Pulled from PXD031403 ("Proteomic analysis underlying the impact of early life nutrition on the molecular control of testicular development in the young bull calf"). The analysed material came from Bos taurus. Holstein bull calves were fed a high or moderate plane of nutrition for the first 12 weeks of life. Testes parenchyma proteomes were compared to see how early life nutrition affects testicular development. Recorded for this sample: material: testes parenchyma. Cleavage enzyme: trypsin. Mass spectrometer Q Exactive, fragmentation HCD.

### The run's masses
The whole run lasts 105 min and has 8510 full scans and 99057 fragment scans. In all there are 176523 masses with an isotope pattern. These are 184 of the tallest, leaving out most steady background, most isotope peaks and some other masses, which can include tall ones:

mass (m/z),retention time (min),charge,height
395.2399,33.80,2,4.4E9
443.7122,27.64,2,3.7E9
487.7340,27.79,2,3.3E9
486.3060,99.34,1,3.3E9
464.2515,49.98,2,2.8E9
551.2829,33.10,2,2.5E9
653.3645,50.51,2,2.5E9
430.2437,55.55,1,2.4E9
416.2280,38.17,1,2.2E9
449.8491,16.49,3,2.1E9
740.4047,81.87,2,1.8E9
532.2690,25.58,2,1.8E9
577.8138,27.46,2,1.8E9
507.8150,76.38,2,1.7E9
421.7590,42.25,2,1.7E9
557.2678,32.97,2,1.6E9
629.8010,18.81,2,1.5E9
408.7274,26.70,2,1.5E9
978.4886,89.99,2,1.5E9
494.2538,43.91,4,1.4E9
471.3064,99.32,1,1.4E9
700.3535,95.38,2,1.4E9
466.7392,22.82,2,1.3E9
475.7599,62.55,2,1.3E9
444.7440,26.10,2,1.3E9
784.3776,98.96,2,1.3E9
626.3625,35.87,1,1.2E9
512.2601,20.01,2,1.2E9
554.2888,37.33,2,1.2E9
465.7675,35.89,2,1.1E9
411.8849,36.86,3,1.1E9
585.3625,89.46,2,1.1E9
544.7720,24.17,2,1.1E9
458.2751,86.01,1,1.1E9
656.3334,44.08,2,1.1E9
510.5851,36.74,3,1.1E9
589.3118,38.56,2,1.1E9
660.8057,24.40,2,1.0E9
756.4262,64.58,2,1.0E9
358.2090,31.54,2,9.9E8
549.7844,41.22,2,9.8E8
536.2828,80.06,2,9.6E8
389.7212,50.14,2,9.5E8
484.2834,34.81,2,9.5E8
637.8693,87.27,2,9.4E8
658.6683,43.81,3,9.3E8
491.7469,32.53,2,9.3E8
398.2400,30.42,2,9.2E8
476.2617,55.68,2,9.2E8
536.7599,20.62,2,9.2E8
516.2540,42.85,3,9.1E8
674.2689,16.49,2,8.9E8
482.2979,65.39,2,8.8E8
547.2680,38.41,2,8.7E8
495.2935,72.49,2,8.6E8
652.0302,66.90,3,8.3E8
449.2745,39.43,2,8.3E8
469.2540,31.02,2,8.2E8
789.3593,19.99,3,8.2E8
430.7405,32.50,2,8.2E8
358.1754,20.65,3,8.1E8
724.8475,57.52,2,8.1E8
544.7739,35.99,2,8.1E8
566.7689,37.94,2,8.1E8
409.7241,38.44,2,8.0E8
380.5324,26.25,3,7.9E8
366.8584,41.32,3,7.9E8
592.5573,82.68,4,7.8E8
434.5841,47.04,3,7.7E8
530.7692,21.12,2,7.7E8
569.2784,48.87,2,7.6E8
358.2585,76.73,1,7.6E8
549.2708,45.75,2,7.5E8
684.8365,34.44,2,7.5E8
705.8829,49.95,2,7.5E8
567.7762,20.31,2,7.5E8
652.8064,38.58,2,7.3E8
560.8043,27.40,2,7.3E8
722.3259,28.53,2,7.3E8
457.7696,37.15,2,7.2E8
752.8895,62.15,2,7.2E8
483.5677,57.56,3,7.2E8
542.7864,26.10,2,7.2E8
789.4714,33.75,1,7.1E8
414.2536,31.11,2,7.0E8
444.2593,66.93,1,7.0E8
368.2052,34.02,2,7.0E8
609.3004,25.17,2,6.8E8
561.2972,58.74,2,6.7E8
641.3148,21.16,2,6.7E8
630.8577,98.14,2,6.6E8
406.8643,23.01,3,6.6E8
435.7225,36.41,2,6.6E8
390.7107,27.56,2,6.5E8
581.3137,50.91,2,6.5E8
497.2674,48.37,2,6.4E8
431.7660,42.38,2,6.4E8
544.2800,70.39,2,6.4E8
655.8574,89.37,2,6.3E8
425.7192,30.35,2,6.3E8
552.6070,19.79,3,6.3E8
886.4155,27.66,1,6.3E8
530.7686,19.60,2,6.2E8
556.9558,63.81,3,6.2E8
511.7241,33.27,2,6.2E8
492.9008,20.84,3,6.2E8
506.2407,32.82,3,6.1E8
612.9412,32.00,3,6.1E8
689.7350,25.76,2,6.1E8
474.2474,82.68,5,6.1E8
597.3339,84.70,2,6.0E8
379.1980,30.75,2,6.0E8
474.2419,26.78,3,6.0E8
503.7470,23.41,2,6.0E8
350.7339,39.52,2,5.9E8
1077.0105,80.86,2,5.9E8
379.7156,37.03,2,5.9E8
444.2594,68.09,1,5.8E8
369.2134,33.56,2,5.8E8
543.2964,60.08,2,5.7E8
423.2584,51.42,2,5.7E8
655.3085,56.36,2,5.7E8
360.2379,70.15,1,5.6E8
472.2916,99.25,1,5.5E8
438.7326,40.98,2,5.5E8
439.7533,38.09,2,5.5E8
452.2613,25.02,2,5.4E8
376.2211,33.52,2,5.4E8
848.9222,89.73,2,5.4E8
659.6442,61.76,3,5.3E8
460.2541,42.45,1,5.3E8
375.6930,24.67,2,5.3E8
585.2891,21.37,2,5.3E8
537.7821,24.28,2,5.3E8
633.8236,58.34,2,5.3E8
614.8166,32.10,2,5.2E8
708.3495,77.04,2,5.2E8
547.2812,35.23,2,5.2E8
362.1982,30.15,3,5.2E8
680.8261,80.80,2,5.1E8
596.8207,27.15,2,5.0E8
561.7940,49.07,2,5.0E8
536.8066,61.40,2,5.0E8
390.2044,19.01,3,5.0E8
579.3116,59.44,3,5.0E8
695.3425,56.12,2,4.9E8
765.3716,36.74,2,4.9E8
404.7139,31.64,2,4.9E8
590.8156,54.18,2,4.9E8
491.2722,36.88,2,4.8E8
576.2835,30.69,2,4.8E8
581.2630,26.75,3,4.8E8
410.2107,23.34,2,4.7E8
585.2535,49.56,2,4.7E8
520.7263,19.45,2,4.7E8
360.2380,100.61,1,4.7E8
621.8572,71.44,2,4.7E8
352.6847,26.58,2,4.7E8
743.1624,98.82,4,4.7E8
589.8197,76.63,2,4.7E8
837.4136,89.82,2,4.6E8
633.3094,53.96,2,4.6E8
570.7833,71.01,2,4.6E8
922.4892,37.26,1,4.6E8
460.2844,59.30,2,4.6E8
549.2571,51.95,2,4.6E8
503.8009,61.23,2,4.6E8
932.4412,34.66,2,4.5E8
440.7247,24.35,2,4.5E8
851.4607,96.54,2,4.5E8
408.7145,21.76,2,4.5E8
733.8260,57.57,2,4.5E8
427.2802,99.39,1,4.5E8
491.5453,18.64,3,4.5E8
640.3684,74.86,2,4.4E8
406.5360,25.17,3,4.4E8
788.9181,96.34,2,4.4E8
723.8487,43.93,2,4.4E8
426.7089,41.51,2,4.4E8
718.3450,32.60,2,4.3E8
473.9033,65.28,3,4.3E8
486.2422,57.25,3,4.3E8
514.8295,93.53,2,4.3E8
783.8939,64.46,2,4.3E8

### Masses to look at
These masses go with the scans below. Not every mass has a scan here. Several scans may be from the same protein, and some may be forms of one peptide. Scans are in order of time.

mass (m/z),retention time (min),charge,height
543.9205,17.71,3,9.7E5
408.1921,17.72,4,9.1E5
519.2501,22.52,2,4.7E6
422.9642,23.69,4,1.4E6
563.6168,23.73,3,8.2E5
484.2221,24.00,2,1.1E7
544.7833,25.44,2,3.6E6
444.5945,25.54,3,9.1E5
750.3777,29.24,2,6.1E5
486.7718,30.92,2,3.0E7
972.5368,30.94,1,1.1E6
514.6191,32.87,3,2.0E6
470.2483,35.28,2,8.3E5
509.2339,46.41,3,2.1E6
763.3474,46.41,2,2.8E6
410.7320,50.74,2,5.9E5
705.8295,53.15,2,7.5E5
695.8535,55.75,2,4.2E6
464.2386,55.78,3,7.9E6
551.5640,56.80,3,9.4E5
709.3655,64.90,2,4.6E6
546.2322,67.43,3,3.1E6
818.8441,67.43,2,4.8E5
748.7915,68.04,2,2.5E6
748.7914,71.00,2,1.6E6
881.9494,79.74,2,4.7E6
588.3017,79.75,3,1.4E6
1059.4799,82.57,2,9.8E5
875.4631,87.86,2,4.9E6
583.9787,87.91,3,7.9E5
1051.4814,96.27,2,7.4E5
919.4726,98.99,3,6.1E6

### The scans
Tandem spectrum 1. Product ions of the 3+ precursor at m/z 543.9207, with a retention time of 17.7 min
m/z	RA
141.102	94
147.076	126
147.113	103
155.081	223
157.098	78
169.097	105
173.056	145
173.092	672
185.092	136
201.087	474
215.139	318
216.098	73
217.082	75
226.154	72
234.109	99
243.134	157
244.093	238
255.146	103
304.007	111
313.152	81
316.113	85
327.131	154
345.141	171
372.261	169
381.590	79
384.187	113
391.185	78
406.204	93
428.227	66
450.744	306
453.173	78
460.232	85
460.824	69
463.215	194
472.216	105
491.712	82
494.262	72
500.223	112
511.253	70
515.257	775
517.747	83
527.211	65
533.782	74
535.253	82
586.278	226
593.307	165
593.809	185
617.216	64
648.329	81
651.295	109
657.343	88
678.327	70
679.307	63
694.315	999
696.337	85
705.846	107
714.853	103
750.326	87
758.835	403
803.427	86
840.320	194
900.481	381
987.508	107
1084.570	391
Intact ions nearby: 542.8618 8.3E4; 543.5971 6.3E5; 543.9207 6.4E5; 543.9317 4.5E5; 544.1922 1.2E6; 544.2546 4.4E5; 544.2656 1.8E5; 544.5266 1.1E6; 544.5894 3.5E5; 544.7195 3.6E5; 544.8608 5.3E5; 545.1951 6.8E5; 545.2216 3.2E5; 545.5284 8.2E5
Sequences that fit:
#1 LESEHDRDLEGSSR | 0.99
Matched peaks: [(694.315, "y12^2"), (758.835, "y13^2"), (215.139, "a2"), (586.278, "y10^2"), (243.134, "b2"), (406.204, "y4"), (750.326, "y13-NH3^2"), (460.232, "y8^2"), (517.747, "y9^2"), (491.712, "b8^2"), (535.253, "y5"), (648.329, "y6")]
Apparently also in the isolation window: AEDGATPSPSNETPKK/3 at m/z 543.60, with y1 147.113, b2 201.087, b3 316.113, y3 372.261, y7 803.427, y8 900.481, y9 987.508, y10 1084.570

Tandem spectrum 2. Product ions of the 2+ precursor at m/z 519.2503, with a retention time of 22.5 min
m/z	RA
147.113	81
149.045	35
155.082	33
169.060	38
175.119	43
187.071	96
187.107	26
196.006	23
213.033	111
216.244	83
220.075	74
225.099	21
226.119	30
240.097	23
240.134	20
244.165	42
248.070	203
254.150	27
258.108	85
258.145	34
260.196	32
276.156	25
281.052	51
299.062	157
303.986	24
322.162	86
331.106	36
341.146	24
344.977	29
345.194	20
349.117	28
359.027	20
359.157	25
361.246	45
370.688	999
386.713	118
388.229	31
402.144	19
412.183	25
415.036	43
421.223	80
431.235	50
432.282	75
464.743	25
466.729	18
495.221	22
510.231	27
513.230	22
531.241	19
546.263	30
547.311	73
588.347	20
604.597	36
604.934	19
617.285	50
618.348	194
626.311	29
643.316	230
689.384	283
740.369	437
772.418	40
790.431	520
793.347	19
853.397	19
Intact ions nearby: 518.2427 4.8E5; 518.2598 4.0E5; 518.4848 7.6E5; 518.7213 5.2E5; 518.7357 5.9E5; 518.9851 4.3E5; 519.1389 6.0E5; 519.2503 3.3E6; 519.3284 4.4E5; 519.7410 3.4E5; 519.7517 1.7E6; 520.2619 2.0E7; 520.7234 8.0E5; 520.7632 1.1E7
Sequences that fit:
#1 SC[Carbamidomethyl]TAADATLK | 0.99
Matched peaks: [(790.431, "y8"), (689.384, "y7"), (248.070, "b2"), (618.348, "y6"), (386.713, "y8-H2O^2"), (258.108, "internal AAD"), (147.113, "y1"), (432.282, "y4"), (220.075, "a2"), (547.311, "y5"), (361.246, "y3"), (772.418, "y8-H2O"), (331.106, "b3-H2O"), (260.196, "y2"), (349.117, "b3"), (359.157, "internal TAAD"), (345.194, "y7^2"), (402.144, "b4-H2O"), (466.729, "y9-H2O^2")]

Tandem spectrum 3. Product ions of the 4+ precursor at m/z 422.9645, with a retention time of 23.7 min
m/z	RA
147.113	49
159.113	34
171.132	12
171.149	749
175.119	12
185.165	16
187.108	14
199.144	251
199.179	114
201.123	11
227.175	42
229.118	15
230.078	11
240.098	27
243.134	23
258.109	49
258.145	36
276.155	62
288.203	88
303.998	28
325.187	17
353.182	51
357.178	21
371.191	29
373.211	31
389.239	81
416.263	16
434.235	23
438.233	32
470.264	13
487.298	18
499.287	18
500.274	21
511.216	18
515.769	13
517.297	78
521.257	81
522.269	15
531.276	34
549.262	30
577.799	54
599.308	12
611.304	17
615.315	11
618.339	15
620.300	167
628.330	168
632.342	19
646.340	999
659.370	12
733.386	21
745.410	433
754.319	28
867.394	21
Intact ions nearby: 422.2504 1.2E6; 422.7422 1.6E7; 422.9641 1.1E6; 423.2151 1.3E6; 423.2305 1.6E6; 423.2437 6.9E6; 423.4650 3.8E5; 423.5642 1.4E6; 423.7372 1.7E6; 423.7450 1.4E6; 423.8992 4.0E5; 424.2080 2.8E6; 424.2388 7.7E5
Sequences that fit:
#1 QESPSVSVTGHAAPGHK | 0.90
Matched peaks: [(258.109, "b2"), (147.113, "y1"), (531.276, "y11^2"), (438.233, "y9^2"), (240.098, "b2-H2O"), (511.216, "b5-H2O"), (522.269, "y11-H2O^2"), (615.315, "y13-H2O^2")]

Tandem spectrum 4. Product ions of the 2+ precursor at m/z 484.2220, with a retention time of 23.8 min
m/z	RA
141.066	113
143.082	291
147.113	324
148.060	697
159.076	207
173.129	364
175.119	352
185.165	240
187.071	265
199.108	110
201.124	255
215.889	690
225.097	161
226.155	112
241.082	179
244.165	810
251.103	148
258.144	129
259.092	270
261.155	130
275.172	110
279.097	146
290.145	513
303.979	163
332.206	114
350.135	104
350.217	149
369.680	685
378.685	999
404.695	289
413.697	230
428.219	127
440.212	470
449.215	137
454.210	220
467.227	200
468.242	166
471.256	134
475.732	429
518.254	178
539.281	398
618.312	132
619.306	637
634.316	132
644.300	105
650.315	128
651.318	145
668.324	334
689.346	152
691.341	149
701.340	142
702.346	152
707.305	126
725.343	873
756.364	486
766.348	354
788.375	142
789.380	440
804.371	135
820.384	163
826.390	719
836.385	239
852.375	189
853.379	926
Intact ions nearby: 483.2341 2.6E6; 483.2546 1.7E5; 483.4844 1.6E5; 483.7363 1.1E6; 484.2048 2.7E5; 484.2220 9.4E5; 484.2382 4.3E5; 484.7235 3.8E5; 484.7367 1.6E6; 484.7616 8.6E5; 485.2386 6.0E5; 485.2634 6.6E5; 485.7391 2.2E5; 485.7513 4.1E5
Sequences that fit: no peptide assigned

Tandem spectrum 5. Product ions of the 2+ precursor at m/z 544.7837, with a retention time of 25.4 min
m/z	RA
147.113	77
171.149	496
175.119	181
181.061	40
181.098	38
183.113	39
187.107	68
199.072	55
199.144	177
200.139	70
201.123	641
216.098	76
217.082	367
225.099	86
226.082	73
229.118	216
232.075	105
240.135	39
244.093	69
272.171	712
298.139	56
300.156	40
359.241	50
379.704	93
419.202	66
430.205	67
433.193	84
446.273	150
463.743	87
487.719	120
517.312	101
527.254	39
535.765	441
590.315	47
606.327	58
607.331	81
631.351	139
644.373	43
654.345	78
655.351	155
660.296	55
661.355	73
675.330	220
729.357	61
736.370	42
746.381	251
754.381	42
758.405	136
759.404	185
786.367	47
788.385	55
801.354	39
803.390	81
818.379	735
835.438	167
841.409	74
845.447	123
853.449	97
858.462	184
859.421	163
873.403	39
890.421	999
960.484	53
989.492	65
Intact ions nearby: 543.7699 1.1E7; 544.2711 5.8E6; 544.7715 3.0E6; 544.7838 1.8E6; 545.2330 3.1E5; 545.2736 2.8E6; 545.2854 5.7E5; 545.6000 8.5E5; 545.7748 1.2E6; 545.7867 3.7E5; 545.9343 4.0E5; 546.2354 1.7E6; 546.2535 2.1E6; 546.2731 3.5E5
Sequences that fit:
#1 VVSQEEIER | 0.99
Matched peaks: [(890.421, "y7"), (171.149, "a2"), (675.330, "y5"), (175.119, "y1"), (199.144, "b2"), (803.390, "y6"), (989.492, "y8"), (786.367, "y6-NH3"), (873.403, "y7-NH3")]
Apparently also in the isolation window: QDVDNASLAR/2 at m/z 544.77, with b2 244.093, y3 359.241, y4 446.273, y5 517.312, y6 631.351, y7 746.381, y8 845.447

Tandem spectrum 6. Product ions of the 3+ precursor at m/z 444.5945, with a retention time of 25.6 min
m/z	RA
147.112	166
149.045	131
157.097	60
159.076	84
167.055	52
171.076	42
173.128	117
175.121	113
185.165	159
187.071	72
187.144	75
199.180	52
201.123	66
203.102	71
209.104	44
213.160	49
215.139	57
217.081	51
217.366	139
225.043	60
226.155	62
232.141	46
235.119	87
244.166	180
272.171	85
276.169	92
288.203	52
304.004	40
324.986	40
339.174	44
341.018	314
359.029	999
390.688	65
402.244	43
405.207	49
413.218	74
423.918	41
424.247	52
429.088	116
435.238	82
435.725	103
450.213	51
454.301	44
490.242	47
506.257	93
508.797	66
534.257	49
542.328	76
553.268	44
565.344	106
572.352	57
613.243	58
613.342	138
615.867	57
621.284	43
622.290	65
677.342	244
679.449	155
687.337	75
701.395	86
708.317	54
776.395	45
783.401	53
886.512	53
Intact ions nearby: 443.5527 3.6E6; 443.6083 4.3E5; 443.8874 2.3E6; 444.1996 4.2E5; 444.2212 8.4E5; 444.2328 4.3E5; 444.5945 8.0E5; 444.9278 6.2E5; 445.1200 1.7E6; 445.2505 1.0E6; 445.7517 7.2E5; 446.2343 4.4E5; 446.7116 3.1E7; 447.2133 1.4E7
Sequences that fit:
#1 TTLEAHPKPLPK | 0.90
Matched peaks: [(244.166, "y2"), (147.112, "y1"), (679.449, "y6"), (565.344, "y10^2"), (203.102, "b2"), (508.797, "y9^2"), (226.155, "y2-H2O"), (615.867, "y11^2"), (454.301, "y4")]

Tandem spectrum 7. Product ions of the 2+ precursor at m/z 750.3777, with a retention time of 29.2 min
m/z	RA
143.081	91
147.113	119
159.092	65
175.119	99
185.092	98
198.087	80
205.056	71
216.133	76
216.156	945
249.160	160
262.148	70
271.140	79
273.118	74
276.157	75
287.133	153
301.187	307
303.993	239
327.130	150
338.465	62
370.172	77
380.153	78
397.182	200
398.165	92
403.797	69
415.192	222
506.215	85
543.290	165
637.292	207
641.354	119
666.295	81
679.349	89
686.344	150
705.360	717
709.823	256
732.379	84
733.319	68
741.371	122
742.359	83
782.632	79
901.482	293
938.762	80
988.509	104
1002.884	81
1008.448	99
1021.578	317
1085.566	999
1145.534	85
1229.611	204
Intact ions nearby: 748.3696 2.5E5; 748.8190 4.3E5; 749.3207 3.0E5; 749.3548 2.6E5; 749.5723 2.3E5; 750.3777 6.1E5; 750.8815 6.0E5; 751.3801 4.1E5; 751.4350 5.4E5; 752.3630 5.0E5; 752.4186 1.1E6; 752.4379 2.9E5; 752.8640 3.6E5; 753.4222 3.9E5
Sequences that fit:
#1 AAQGSPSPVPSM[Oxidation]VQK | 0.99
Matched peaks: [(1085.566, "y10"), (705.360, "y6"), (901.482, "y8"), (415.192, "b5"), (1229.611, "y12"), (397.182, "b5-H2O"), (543.290, "y10^2"), (741.371, "prec-H2O^2"), (147.113, "y1"), (988.509, "y9"), (185.092, "internal SP"), (398.165, "b5-NH3"), (143.081, "b2"), (679.349, "y13^2"), (271.140, "b3"), (370.172, "internal QGSP"), (273.118, "internal QGS")]

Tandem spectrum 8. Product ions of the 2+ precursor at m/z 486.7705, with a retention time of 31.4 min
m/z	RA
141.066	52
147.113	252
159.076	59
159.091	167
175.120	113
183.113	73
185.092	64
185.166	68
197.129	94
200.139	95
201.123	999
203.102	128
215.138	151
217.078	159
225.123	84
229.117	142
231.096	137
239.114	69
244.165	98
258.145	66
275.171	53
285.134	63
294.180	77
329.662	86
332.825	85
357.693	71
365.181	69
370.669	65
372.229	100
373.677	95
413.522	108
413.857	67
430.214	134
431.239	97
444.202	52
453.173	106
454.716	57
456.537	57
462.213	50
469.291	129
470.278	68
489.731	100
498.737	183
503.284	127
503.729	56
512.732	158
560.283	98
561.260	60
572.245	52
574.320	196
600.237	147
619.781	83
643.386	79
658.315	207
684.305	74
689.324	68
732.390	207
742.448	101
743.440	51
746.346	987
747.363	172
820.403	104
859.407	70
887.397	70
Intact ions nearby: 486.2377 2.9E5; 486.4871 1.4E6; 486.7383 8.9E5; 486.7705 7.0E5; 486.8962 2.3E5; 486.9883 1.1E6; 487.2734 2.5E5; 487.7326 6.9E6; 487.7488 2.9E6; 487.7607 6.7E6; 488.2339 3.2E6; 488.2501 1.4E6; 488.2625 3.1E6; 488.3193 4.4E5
Sequences that fit:
#1 TEVSIAPGAK | 0.98
Matched peaks: [(201.123, "y2-NH3"), (147.113, "y1"), (231.096, "b2"), (203.102, "a2"), (742.448, "y8"), (372.229, "y4"), (200.139, "y2-H2O"), (643.386, "y7"), (258.145, "y3-NH3"), (275.171, "y3")]
Apparently also in the isolation window: DLGEEHFK/2 at m/z 487.73, with b2 229.117, y2 294.180, y3 431.239, y4 560.283, y5 689.324, y6 746.346

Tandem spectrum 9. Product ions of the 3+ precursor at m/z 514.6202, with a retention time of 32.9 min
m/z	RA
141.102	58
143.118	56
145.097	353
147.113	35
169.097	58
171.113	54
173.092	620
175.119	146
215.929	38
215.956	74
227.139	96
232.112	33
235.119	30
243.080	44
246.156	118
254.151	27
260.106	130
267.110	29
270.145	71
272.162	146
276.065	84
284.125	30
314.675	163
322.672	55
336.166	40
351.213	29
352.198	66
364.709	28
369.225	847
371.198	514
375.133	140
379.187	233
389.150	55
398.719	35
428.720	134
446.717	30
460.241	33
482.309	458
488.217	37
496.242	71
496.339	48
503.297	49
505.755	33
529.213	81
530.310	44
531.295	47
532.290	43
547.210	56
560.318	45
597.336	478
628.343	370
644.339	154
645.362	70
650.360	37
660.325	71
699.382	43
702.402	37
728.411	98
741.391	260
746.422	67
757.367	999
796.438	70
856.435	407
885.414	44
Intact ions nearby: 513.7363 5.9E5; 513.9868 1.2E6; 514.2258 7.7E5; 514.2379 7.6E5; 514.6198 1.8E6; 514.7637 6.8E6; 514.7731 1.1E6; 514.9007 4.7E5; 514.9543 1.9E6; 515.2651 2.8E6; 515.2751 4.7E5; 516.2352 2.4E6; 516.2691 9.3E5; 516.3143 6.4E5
Sequences that fit:
#1 TPHPVLTPAPANQAK | 0.90
Matched peaks: [(628.343, "y6"), (314.675, "y6^2"), (728.411, "b7-H2O"), (796.438, "y8"), (746.422, "b7"), (171.113, "a2"), (531.295, "y5"), (532.290, "b5"), (699.382, "y7"), (336.166, "b3"), (398.719, "y8^2"), (147.113, "y1"), (364.709, "b7-H2O^2")]
Apparently also in the isolation window: TAVC[Carbamidomethyl]DIPPR/2 at m/z 514.76, with b2 173.092, y1 175.119, b3 272.162, y3 369.225, y4 482.309, y5 597.336, y6 757.367, y7 856.435

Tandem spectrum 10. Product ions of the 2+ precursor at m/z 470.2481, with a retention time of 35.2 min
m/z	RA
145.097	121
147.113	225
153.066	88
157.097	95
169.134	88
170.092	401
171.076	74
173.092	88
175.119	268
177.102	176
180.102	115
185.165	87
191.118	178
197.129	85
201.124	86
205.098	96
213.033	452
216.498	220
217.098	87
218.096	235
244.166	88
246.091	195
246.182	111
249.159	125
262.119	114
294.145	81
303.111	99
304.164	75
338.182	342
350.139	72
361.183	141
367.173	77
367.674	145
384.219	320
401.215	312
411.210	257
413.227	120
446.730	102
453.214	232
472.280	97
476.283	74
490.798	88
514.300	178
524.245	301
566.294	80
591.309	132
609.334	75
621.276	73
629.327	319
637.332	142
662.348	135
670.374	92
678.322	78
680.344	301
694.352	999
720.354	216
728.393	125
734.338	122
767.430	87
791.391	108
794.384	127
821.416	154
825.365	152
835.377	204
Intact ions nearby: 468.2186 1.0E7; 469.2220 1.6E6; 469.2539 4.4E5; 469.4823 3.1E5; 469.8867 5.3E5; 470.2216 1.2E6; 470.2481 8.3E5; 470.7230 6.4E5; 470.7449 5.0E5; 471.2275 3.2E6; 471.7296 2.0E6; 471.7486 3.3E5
Sequences that fit:
#1 NPVDLPER | 0.90
Matched peaks: [(629.327, "y5"), (401.215, "y3"), (175.119, "y1"), (514.300, "y4"), (728.393, "y6"), (413.227, "y7^2"), (294.145, "b3-NH3"), (304.164, "y2")]
Apparently also in the isolation window: NMGLYGER/2 at m/z 470.22, with b2 246.091, b3 303.111, y3 361.183, y4 524.245, y5 637.332, y6 694.352

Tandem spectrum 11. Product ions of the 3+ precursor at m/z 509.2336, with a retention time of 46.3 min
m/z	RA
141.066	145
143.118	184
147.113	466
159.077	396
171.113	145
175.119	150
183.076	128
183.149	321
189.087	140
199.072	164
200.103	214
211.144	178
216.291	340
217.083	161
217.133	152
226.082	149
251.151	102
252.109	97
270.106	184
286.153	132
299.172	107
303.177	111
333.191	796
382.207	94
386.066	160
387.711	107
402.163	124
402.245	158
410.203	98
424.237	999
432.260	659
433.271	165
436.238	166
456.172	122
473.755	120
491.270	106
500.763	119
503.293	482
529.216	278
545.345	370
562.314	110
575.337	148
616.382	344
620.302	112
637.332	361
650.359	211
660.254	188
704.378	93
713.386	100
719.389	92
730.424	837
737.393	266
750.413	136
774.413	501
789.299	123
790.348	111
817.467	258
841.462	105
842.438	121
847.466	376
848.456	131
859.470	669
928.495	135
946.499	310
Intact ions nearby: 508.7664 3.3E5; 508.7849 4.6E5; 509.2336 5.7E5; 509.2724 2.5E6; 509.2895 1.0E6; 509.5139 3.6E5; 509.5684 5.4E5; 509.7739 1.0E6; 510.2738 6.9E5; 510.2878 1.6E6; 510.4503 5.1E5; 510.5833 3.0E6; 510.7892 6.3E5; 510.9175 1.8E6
Sequences that fit:
#1 HNYGGMESFTVQR | 0.99
Matched peaks: [(503.293, "y4"), (529.216, "b5"), (737.393, "y6"), (650.359, "y5"), (660.254, "b6"), (402.245, "y3"), (175.119, "y1"), (286.153, "y2-NH3"), (789.299, "b7"), (303.177, "y2"), (252.109, "b2"), (719.389, "y6-H2O")]
Apparently also in the isolation window: ASENAIVWK/2 at m/z 509.27, with y1 147.113, b2 159.077, y2 333.191, b4 402.163, y3 432.260, y4 545.345, y5 616.382, y6 730.424, y7 859.470, y8 946.499

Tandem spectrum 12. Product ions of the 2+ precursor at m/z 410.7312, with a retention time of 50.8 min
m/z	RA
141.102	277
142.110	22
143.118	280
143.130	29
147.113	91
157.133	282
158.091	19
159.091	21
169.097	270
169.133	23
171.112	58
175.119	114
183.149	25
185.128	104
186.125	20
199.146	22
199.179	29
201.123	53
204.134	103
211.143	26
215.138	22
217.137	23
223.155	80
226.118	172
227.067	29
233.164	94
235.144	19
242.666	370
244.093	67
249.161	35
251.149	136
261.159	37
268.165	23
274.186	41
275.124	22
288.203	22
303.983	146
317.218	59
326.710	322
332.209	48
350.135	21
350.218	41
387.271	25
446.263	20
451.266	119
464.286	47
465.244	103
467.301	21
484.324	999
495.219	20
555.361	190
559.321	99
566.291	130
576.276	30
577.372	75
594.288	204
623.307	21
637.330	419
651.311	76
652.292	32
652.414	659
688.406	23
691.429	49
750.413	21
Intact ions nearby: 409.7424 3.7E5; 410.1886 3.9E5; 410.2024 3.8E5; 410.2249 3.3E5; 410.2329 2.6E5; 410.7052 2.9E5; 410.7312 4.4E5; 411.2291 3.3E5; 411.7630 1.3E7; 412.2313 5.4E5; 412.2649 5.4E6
Sequences that fit:
#1 DQLFLGK | 0.90
Matched peaks: [(204.134, "y2"), (147.113, "y1"), (577.372, "y5"), (244.093, "b2"), (317.218, "y3"), (464.286, "y4"), (227.067, "b2-NH3"), (688.406, "y6-NH3"), (186.125, "y2-H2O")]
Apparently also in the isolation window: ALADYIR/2 at m/z 411.23, with y1 175.119, b2 185.128, y2 288.203, y3 451.266, y4 566.291, y5 637.330, y6 750.413

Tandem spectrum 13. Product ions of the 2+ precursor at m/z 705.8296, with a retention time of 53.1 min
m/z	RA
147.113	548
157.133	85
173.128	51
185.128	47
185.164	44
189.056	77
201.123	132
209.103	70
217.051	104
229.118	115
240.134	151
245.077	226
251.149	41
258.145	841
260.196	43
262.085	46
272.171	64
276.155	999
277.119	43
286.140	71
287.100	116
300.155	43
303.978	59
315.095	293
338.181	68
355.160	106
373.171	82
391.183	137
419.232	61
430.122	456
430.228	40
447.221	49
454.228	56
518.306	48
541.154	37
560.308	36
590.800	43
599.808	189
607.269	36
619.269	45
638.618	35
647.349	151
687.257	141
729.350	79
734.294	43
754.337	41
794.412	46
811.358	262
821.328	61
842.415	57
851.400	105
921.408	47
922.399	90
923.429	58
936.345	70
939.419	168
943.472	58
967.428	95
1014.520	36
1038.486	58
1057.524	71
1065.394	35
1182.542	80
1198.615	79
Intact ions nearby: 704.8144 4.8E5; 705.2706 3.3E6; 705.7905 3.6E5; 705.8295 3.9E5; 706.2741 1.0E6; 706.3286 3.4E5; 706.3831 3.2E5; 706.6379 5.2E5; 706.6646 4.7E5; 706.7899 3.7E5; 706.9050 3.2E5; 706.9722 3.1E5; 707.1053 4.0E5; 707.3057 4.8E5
Sequences that fit:
#1 DLGSVQGFEDTSR | 0.99
Matched peaks: [(258.145, "a3"), (811.358, "y7"), (939.419, "y8"), (201.123, "a2"), (229.118, "b2"), (355.160, "b4-H2O"), (922.399, "y8-NH3"), (373.171, "b4"), (1182.542, "y11"), (286.140, "b3"), (1038.486, "y9"), (454.228, "b5-H2O"), (921.408, "y8-H2O"), (754.337, "y6"), (607.269, "y5")]
Apparently also in the isolation window: HAPLVEFEEEDSDEREAD/3 at m/z 706.30, with b2 209.103, b5 518.306, y5 619.269, b6 647.349, y6 734.294, y7 821.328, y9 1065.394

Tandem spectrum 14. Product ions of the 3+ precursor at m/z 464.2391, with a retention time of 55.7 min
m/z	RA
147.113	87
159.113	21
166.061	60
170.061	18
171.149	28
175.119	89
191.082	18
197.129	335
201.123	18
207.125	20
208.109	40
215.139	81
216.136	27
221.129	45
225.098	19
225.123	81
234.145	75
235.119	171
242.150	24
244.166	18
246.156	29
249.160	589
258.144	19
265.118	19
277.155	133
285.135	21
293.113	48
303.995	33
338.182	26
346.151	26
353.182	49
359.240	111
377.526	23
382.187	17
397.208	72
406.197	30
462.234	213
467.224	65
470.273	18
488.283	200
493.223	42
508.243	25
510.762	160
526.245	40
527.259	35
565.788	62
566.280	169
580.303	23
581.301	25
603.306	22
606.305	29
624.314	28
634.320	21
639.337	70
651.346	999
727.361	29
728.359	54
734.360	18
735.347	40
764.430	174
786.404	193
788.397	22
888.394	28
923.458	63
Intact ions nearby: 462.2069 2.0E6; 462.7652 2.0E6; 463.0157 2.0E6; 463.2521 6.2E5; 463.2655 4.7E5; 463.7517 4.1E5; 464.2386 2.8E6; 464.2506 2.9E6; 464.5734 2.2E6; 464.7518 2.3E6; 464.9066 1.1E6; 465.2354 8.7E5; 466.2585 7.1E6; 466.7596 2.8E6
Sequences that fit:
#1 EIQPHFLEYSK | 0.99
Matched peaks: [(462.234, "y7^2"), (786.404, "y6"), (566.280, "y9-NH3^2"), (510.762, "y8^2"), (147.113, "y1"), (215.139, "a2"), (225.123, "b2-H2O"), (234.145, "y2"), (397.208, "y3"), (639.337, "y5"), (923.458, "y7"), (565.788, "y9-H2O^2"), (353.182, "b3-H2O"), (735.347, "b6-NH3"), (527.259, "internal HFLE"), (406.197, "internal LEY"), (624.314, "internal PHFLE"), (216.136, "y2-H2O"), (508.243, "y4-H2O"), (734.360, "b6-H2O"), (382.187, "internal PHF")]
Apparently also in the isolation window: YLYEIAR/2 at m/z 464.25, with y1 175.119, y2 246.156, b2 277.155, y3 359.240, y4 488.283, y5 651.346, y6 764.430

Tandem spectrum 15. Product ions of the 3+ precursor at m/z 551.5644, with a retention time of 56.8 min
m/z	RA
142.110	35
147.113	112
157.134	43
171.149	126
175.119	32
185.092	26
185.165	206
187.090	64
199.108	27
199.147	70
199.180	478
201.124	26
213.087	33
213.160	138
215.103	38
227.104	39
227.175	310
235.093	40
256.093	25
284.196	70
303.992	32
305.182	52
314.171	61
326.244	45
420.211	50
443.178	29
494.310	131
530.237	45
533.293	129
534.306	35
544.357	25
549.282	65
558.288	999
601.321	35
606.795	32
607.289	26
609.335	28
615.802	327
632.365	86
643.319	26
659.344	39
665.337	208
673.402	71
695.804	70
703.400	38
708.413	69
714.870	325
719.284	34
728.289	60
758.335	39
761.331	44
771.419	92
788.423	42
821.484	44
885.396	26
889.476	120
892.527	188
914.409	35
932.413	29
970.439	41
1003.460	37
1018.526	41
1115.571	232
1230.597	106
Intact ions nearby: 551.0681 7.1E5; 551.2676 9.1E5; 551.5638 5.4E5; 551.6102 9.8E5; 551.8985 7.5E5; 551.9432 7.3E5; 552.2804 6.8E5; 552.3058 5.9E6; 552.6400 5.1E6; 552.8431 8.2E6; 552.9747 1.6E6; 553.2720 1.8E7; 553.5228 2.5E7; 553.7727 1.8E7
Sequences that fit:
#1 MMGSEFDFEEM[Oxidation]KR | 0.90
Matched peaks: [(695.804, "y11^2"), (761.331, "y12^2"), (970.439, "y7"), (235.093, "a2"), (175.119, "y1")]
Apparently also in the isolation window: LLVVDPETDERLQK/3 at m/z 552.31, with y1 147.113, b2 227.175, b3 326.244, y4 544.357, y5 673.402, y6 788.423, y7 889.476, y9 1115.571, y10 1230.597

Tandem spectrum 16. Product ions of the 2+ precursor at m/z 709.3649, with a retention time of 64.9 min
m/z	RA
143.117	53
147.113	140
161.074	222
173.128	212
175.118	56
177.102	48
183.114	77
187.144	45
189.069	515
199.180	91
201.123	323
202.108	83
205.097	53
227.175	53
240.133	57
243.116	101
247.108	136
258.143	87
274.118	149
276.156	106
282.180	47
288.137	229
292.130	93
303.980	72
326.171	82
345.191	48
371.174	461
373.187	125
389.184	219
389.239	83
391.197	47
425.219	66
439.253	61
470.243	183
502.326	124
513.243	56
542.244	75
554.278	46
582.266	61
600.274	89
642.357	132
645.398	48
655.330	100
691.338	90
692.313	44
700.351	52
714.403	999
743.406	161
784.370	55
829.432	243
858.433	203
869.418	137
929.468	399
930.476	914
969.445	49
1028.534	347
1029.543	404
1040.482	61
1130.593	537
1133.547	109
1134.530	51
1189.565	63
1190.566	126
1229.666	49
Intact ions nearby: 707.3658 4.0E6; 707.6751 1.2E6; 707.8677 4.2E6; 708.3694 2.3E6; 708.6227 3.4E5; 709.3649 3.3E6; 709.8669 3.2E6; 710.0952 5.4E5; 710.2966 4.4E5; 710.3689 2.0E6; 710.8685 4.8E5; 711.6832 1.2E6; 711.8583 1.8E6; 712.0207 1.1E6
Sequences that fit:
#1 GMVTVTDPDLIEK | 0.99
Matched peaks: [(714.403, "y6"), (930.476, "y8"), (1130.593, "y10"), (189.069, "b2"), (371.174, "b4-H2O"), (1029.543, "y9"), (201.123, "internal VT"), (829.432, "y7"), (288.137, "b3"), (161.074, "a2"), (389.184, "b4"), (173.128, "internal VT-CO"), (470.243, "b5-H2O"), (147.113, "y1"), (502.326, "y4"), (276.156, "y2"), (199.180, "internal LI-CO"), (258.143, "y2-H2O"), (389.239, "y3"), (326.171, "internal PDL"), (183.114, "internal VT-H2O"), (439.253, "internal PDLI"), (227.175, "internal LI"), (700.351, "prec-H2O^2"), (1229.666, "y11")]

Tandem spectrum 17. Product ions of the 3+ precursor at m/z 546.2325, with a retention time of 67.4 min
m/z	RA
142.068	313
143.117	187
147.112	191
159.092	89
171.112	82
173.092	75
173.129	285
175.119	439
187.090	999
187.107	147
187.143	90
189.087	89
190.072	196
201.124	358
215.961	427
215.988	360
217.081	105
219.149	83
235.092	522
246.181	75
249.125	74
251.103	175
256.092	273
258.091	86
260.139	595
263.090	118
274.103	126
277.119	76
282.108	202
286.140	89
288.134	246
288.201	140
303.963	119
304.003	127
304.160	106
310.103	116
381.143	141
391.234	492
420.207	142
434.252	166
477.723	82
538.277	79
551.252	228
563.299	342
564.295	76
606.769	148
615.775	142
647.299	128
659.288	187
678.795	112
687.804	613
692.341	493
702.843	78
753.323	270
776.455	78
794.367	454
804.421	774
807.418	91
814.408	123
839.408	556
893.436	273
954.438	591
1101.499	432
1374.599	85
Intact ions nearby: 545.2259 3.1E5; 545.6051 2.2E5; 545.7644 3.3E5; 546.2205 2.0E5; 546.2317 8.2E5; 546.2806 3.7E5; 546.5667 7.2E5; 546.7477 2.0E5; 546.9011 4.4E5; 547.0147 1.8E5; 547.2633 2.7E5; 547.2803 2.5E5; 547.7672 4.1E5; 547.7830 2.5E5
Relative to scan 15, the neutral mass is about 16.00 Da lighter. The peaks in common include scan 15's y1. Shifted by that mass, divided by the ion's charge: that scan's y7 to 954.438, y11^2 to 687.804, y12^2 to 753.323.
Sequences that fit:
#1 MMGSEFDFEEMKR | 0.99
Matched peaks: [(687.804, "y11^2"), (954.438, "y7"), (839.408, "y6"), (235.092, "a2"), (692.341, "y5"), (175.119, "y1"), (1101.499, "y8"), (563.299, "y4"), (256.092, "internal GSE-H2O"), (753.323, "y12^2"), (551.252, "y8^2"), (659.288, "y10^2"), (434.252, "y3"), (606.769, "y9-H2O^2"), (615.775, "y9^2"), (420.207, "y6^2"), (274.103, "internal GSE"), (263.090, "b2"), (678.795, "y11-H2O^2"), (1374.599, "y11"), (477.723, "y7^2")]

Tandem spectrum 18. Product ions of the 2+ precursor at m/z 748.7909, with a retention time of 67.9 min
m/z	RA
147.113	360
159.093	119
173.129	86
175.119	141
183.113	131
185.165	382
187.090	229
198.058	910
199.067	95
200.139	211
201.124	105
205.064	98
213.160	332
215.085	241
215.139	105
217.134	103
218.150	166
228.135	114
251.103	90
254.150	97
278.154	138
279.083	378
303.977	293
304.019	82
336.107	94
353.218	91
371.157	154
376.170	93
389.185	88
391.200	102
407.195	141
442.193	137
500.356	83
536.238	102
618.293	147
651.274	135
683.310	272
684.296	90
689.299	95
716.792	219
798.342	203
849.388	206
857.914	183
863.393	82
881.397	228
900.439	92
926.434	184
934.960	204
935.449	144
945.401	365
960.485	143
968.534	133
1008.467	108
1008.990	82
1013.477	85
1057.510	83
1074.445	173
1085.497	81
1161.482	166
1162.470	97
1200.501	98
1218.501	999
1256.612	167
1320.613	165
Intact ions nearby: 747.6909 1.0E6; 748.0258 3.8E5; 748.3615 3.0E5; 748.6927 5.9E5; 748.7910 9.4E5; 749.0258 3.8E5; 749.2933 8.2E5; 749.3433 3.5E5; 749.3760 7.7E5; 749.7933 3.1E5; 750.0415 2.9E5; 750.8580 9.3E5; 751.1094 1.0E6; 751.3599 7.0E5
Sequences that fit:
#1 MM[Oxidation]GSEFDFEEMK | 0.50
#2 M[Oxidation]MGSEFDFEEMK | 0.50
Matched peaks (top candidate): [(1218.501, "y10"), (279.083, "b2"), (945.401, "y7"), (147.113, "y1"), (683.310, "y5"), (215.085, "b2-CH4SO"), (716.792, "prec-CH4SO^2"), (798.342, "y6"), (1074.445, "y8"), (1161.482, "y9"), (407.195, "y3"), (278.154, "y2"), (536.238, "y4"), (1200.501, "y10-H2O"), (336.107, "b3"), (389.185, "y3-H2O")]

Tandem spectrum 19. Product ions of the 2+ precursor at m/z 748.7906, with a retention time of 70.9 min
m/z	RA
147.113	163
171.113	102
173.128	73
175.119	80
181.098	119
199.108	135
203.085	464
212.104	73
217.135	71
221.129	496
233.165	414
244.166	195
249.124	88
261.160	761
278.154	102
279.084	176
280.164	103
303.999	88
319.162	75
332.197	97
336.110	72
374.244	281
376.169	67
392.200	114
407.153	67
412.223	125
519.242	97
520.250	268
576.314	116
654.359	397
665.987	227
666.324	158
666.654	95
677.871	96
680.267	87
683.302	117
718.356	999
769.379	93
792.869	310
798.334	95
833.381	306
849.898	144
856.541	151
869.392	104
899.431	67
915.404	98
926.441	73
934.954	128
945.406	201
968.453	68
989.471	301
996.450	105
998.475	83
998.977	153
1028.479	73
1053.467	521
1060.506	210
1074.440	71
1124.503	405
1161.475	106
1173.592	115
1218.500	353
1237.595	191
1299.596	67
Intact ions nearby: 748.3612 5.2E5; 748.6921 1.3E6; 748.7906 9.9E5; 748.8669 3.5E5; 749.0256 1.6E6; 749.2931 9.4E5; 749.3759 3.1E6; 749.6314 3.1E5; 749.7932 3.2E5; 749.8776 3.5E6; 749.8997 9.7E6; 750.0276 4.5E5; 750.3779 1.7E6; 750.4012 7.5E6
Sequences that fit:
#1 M[Oxidation]MGSEFDFEEMK | 0.45
#2 MM[Oxidation]GSEFDFEEMK | 0.45
Matched peaks (top candidate): [(1218.500, "y10"), (945.406, "y7"), (279.084, "b2"), (147.113, "y1"), (683.302, "y5"), (1161.475, "y9"), (278.154, "y2"), (798.334, "y6"), (336.110, "b3"), (1074.440, "y8")]

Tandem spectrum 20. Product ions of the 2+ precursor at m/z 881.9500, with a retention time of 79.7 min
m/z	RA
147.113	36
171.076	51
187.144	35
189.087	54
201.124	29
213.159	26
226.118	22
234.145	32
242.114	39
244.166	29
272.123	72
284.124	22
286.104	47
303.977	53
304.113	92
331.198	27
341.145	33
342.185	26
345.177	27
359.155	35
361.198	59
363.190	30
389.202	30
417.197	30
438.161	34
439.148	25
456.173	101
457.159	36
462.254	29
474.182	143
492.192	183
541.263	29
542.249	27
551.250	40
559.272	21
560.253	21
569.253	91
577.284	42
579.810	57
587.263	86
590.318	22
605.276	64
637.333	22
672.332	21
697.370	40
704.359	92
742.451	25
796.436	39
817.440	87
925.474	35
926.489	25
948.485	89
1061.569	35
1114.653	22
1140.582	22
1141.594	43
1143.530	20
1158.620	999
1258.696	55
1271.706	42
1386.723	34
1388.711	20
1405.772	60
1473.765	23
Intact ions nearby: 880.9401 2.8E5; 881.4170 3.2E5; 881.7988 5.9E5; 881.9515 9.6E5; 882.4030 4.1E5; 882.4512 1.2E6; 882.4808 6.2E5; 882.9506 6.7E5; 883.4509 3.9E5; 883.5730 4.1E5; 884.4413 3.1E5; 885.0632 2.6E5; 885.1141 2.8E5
Sequences that fit:
#1 STTSDIPLMLNQVESK | 0.99
Matched peaks: [(1158.620, "y10"), (492.192, "b5"), (474.182, "b5-H2O"), (304.113, "internal TSD"), (704.359, "y6"), (948.485, "y8"), (817.440, "y7"), (587.263, "b6-H2O"), (272.123, "b3-H2O"), (605.276, "b6"), (579.810, "y10^2"), (189.087, "b2"), (171.076, "b2-H2O"), (286.104, "internal TSD-H2O"), (1141.594, "y10-NH3"), (577.284, "a6"), (1271.706, "y11"), (697.370, "internal PLMLNQ"), (147.113, "y1"), (359.155, "b4-H2O"), (1061.569, "y9"), (1386.723, "y12"), (234.145, "y2"), (363.190, "y3"), (417.197, "internal TSDI"), (462.254, "y4"), (345.177, "y3-H2O"), (342.185, "internal PLM"), (1473.765, "y13"), (590.318, "y5")]

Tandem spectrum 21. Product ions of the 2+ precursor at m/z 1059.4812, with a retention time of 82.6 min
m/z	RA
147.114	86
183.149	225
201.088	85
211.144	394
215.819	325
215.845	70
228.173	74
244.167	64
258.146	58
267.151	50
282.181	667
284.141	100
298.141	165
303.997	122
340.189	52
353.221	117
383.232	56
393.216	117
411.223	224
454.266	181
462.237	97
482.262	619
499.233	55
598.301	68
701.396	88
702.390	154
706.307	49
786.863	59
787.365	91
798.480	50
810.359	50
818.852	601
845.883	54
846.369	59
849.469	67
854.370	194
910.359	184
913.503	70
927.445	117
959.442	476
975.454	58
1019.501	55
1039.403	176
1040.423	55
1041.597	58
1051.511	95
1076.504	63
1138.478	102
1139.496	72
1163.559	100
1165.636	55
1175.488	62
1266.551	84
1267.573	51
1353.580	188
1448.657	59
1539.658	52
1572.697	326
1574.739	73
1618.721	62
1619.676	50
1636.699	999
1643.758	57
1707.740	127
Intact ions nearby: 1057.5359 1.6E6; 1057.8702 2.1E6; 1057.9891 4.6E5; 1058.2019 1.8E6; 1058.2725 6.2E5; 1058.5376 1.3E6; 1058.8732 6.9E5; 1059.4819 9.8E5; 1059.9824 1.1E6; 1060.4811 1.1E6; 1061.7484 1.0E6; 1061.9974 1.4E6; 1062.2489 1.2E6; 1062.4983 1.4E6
Sequences that fit:
#1 AEPLAPWSQVEGM[Oxidation]EDWEK | 0.99
Matched peaks: [(1636.699, "y13"), (282.181, "internal PLA"), (482.262, "b5"), (818.852, "y13^2"), (959.442, "y16^2"), (211.144, "internal PL"), (1572.697, "y13-CH4SO"), (183.149, "internal PL-CO"), (411.223, "b4"), (854.370, "y14^2"), (1353.580, "y11"), (910.359, "y7"), (454.266, "a5"), (1039.403, "y8"), (298.141, "b3"), (1707.740, "y14"), (393.216, "b4-H2O"), (927.445, "y16-CH4SO^2"), (1138.478, "y9"), (284.141, "internal PW"), (462.237, "y3"), (147.114, "y1"), (201.088, "b2"), (1266.551, "y10"), (598.301, "internal PWSQV"), (846.369, "y7-CH4SO"), (258.146, "y2-H2O"), (383.232, "a4"), (499.233, "internal PWSQ"), (1539.658, "y12"), (340.189, "internal EPL"), (1619.676, "y13-NH3"), (706.307, "y5")]

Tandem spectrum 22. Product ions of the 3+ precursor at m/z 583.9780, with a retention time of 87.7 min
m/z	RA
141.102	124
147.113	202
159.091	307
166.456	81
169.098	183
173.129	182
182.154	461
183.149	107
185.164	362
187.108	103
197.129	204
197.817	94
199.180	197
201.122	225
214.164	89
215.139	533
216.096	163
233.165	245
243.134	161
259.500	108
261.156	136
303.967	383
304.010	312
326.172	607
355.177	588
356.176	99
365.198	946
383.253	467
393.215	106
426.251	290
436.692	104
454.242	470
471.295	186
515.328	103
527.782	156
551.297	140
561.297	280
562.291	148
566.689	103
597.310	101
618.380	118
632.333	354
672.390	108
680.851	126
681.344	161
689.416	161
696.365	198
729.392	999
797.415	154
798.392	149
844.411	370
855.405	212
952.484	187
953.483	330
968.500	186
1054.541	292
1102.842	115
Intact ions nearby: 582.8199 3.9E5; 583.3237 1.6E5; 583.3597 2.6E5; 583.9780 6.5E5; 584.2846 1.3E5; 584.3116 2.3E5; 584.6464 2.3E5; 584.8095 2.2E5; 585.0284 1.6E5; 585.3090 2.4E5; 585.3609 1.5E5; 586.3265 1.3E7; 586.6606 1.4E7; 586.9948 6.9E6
Sequences that fit:
#1 EIPAWVPLDPAAQNTK | 0.99
Matched peaks: [(729.392, "y7"), (365.198, "y7^2"), (326.172, "internal PLD"), (355.177, "internal PAW"), (215.139, "a2"), (454.242, "internal PAWV"), (844.411, "y8"), (632.333, "y6"), (159.091, "imm. W"), (1054.541, "y10"), (561.297, "y5"), (147.113, "y1"), (696.365, "b6"), (243.134, "b2"), (527.782, "y10^2"), (551.297, "internal PAWVP"), (393.215, "b4-H2O"), (597.310, "b5")]

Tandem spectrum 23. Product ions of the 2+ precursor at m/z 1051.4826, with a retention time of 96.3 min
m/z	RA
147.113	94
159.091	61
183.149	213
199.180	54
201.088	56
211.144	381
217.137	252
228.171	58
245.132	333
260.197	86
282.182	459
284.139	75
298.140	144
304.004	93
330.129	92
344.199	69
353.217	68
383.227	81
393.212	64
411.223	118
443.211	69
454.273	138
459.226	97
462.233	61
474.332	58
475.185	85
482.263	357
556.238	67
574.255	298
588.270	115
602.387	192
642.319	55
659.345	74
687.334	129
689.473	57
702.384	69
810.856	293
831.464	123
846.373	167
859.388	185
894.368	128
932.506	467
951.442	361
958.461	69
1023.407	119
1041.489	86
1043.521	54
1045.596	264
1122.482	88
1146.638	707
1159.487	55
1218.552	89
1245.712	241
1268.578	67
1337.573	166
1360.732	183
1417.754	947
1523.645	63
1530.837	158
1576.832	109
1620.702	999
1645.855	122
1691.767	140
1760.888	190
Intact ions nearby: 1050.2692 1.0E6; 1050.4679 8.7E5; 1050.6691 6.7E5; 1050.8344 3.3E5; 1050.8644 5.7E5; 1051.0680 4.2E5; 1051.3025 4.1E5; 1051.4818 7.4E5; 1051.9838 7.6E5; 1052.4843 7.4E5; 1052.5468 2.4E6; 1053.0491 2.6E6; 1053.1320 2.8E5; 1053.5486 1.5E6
Compared with scan 21, the neutral mass is about 16.00 Da lighter. Shared peaks include scan 21's b2, b3, b4, b5, y1 and y3. Shifted by that mass: that scan's y7 to 894.368, y8 to 1023.407, y9 to 1122.482, y11 to 1337.573, y12 to 1523.645.
Sequences that fit:
#1 AEPLAPWSQVEGMEDWEK | 0.99
Matched peaks: [(1620.702, "y13"), (282.182, "internal PLA"), (951.442, "y16^2"), (482.263, "b5"), (810.856, "y13^2"), (846.373, "y14^2"), (1337.573, "y11"), (298.140, "b3"), (894.368, "y7"), (1023.407, "y8"), (411.223, "b4"), (147.113, "y1"), (1122.482, "y9"), (383.227, "a4"), (393.212, "b4-H2O"), (1523.645, "y12"), (159.091, "imm. W"), (462.233, "y3"), (201.088, "b2")]

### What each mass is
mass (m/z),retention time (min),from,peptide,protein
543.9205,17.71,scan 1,LESEHDRDLEGSSR,ZC3H13
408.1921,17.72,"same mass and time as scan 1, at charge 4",LESEHDRDLEGSSR,ZC3H13
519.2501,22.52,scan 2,SC[Carbamidomethyl]TAADATLK,UBA6
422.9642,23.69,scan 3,QESPSVSVTGHAAPGHK,AZGP1
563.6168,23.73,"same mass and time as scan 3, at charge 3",QESPSVSVTGHAAPGHK,AZGP1
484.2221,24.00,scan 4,unknown,-
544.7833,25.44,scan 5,VVSQEEIER,ABCB1
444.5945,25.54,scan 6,TTLEAHPKPLPK,NUP214
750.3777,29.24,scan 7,AAQGSPSPVPSM[Oxidation]VQK,NUP214
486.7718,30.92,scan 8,TEVSIAPGAK,ITIH2
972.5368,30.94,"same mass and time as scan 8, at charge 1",TEVSIAPGAK,ITIH2
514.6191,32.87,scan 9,TPHPVLTPAPANQAK,NUP214
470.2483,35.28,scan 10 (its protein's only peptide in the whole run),NPVDLPER,EEF1AKMT1 (rests on one peptide)
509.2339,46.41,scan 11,HNYGGMESFTVQR,DR-beta chain (Q30263)
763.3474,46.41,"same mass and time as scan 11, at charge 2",HNYGGMESFTVQR,DR-beta chain (Q30263)
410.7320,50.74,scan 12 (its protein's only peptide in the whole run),DQLFLGK,CD274 (rests on one peptide)
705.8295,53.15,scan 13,DLGSVQGFEDTSR,ZC3H13
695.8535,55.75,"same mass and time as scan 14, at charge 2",EIQPHFLEYSK,DR-beta chain (Q30263)
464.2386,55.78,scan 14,EIQPHFLEYSK,DR-beta chain (Q30263)
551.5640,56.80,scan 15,MMGSEFDFEEM[Oxidation]KR,GDI2
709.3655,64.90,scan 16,GMVTVTDPDLIEK,UBA6
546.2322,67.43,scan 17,MMGSEFDFEEMKR,GDI2
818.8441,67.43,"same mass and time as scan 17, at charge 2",MMGSEFDFEEMKR,GDI2
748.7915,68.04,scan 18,MM[Oxidation]GSEFDFEEMK (site uncertain),GDI2
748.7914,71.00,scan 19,M[Oxidation]MGSEFDFEEMK (site uncertain),GDI2
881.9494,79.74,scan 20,STTSDIPLMLNQVESK,FAM98B
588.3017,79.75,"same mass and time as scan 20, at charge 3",STTSDIPLMLNQVESK,FAM98B
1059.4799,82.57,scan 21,AEPLAPWSQVEGM[Oxidation]EDWEK,AZGP1
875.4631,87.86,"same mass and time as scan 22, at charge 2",EIPAWVPLDPAAQNTK,AZGP1
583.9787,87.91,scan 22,EIPAWVPLDPAAQNTK,AZGP1
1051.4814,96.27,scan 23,AEPLAPWSQVEGMEDWEK,AZGP1
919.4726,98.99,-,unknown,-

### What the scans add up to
- Scans 1 and 13: 2 peptides of Zinc finger CCCH-type containing 13 (ZC3H13, A0AAA9TT40). These scans cover residues 1405-1418 and 1431-1443 of its 1679 residues.
- Scans 2 and 16: 2 peptides of Ubiquitin-like modifier-activating enzyme 6 (UBA6, A4FV03). These scans cover residues 491-503 and 522-531 of its 1057 residues.
- Scans 3, 21, 22 and 23: 3 peptides of Zinc-alpha-2-glycoprotein (AZGP1, Q3ZCH5). These scans cover residues 65-82, 147-162 and 201-217 of its 299 residues.
- Scans 6, 7 and 9: 3 peptides of Nuclear pore complex protein Nup214 (NUP214, F1MH31). These scans cover residues 697-711, 969-980 and 1195-1209 of its 2141 residues.
- Scans 11 and 14: 2 peptides of DR-beta chain (Q30263). These scans cover residues 31-41 and 110-122 of its 266 residues.
- Scans 15, 17, 18 and 19: 2 peptides of Rab GDP dissociation inhibitor beta (GDI2, P50397). These scans cover residues 424-436 of its 445 residues.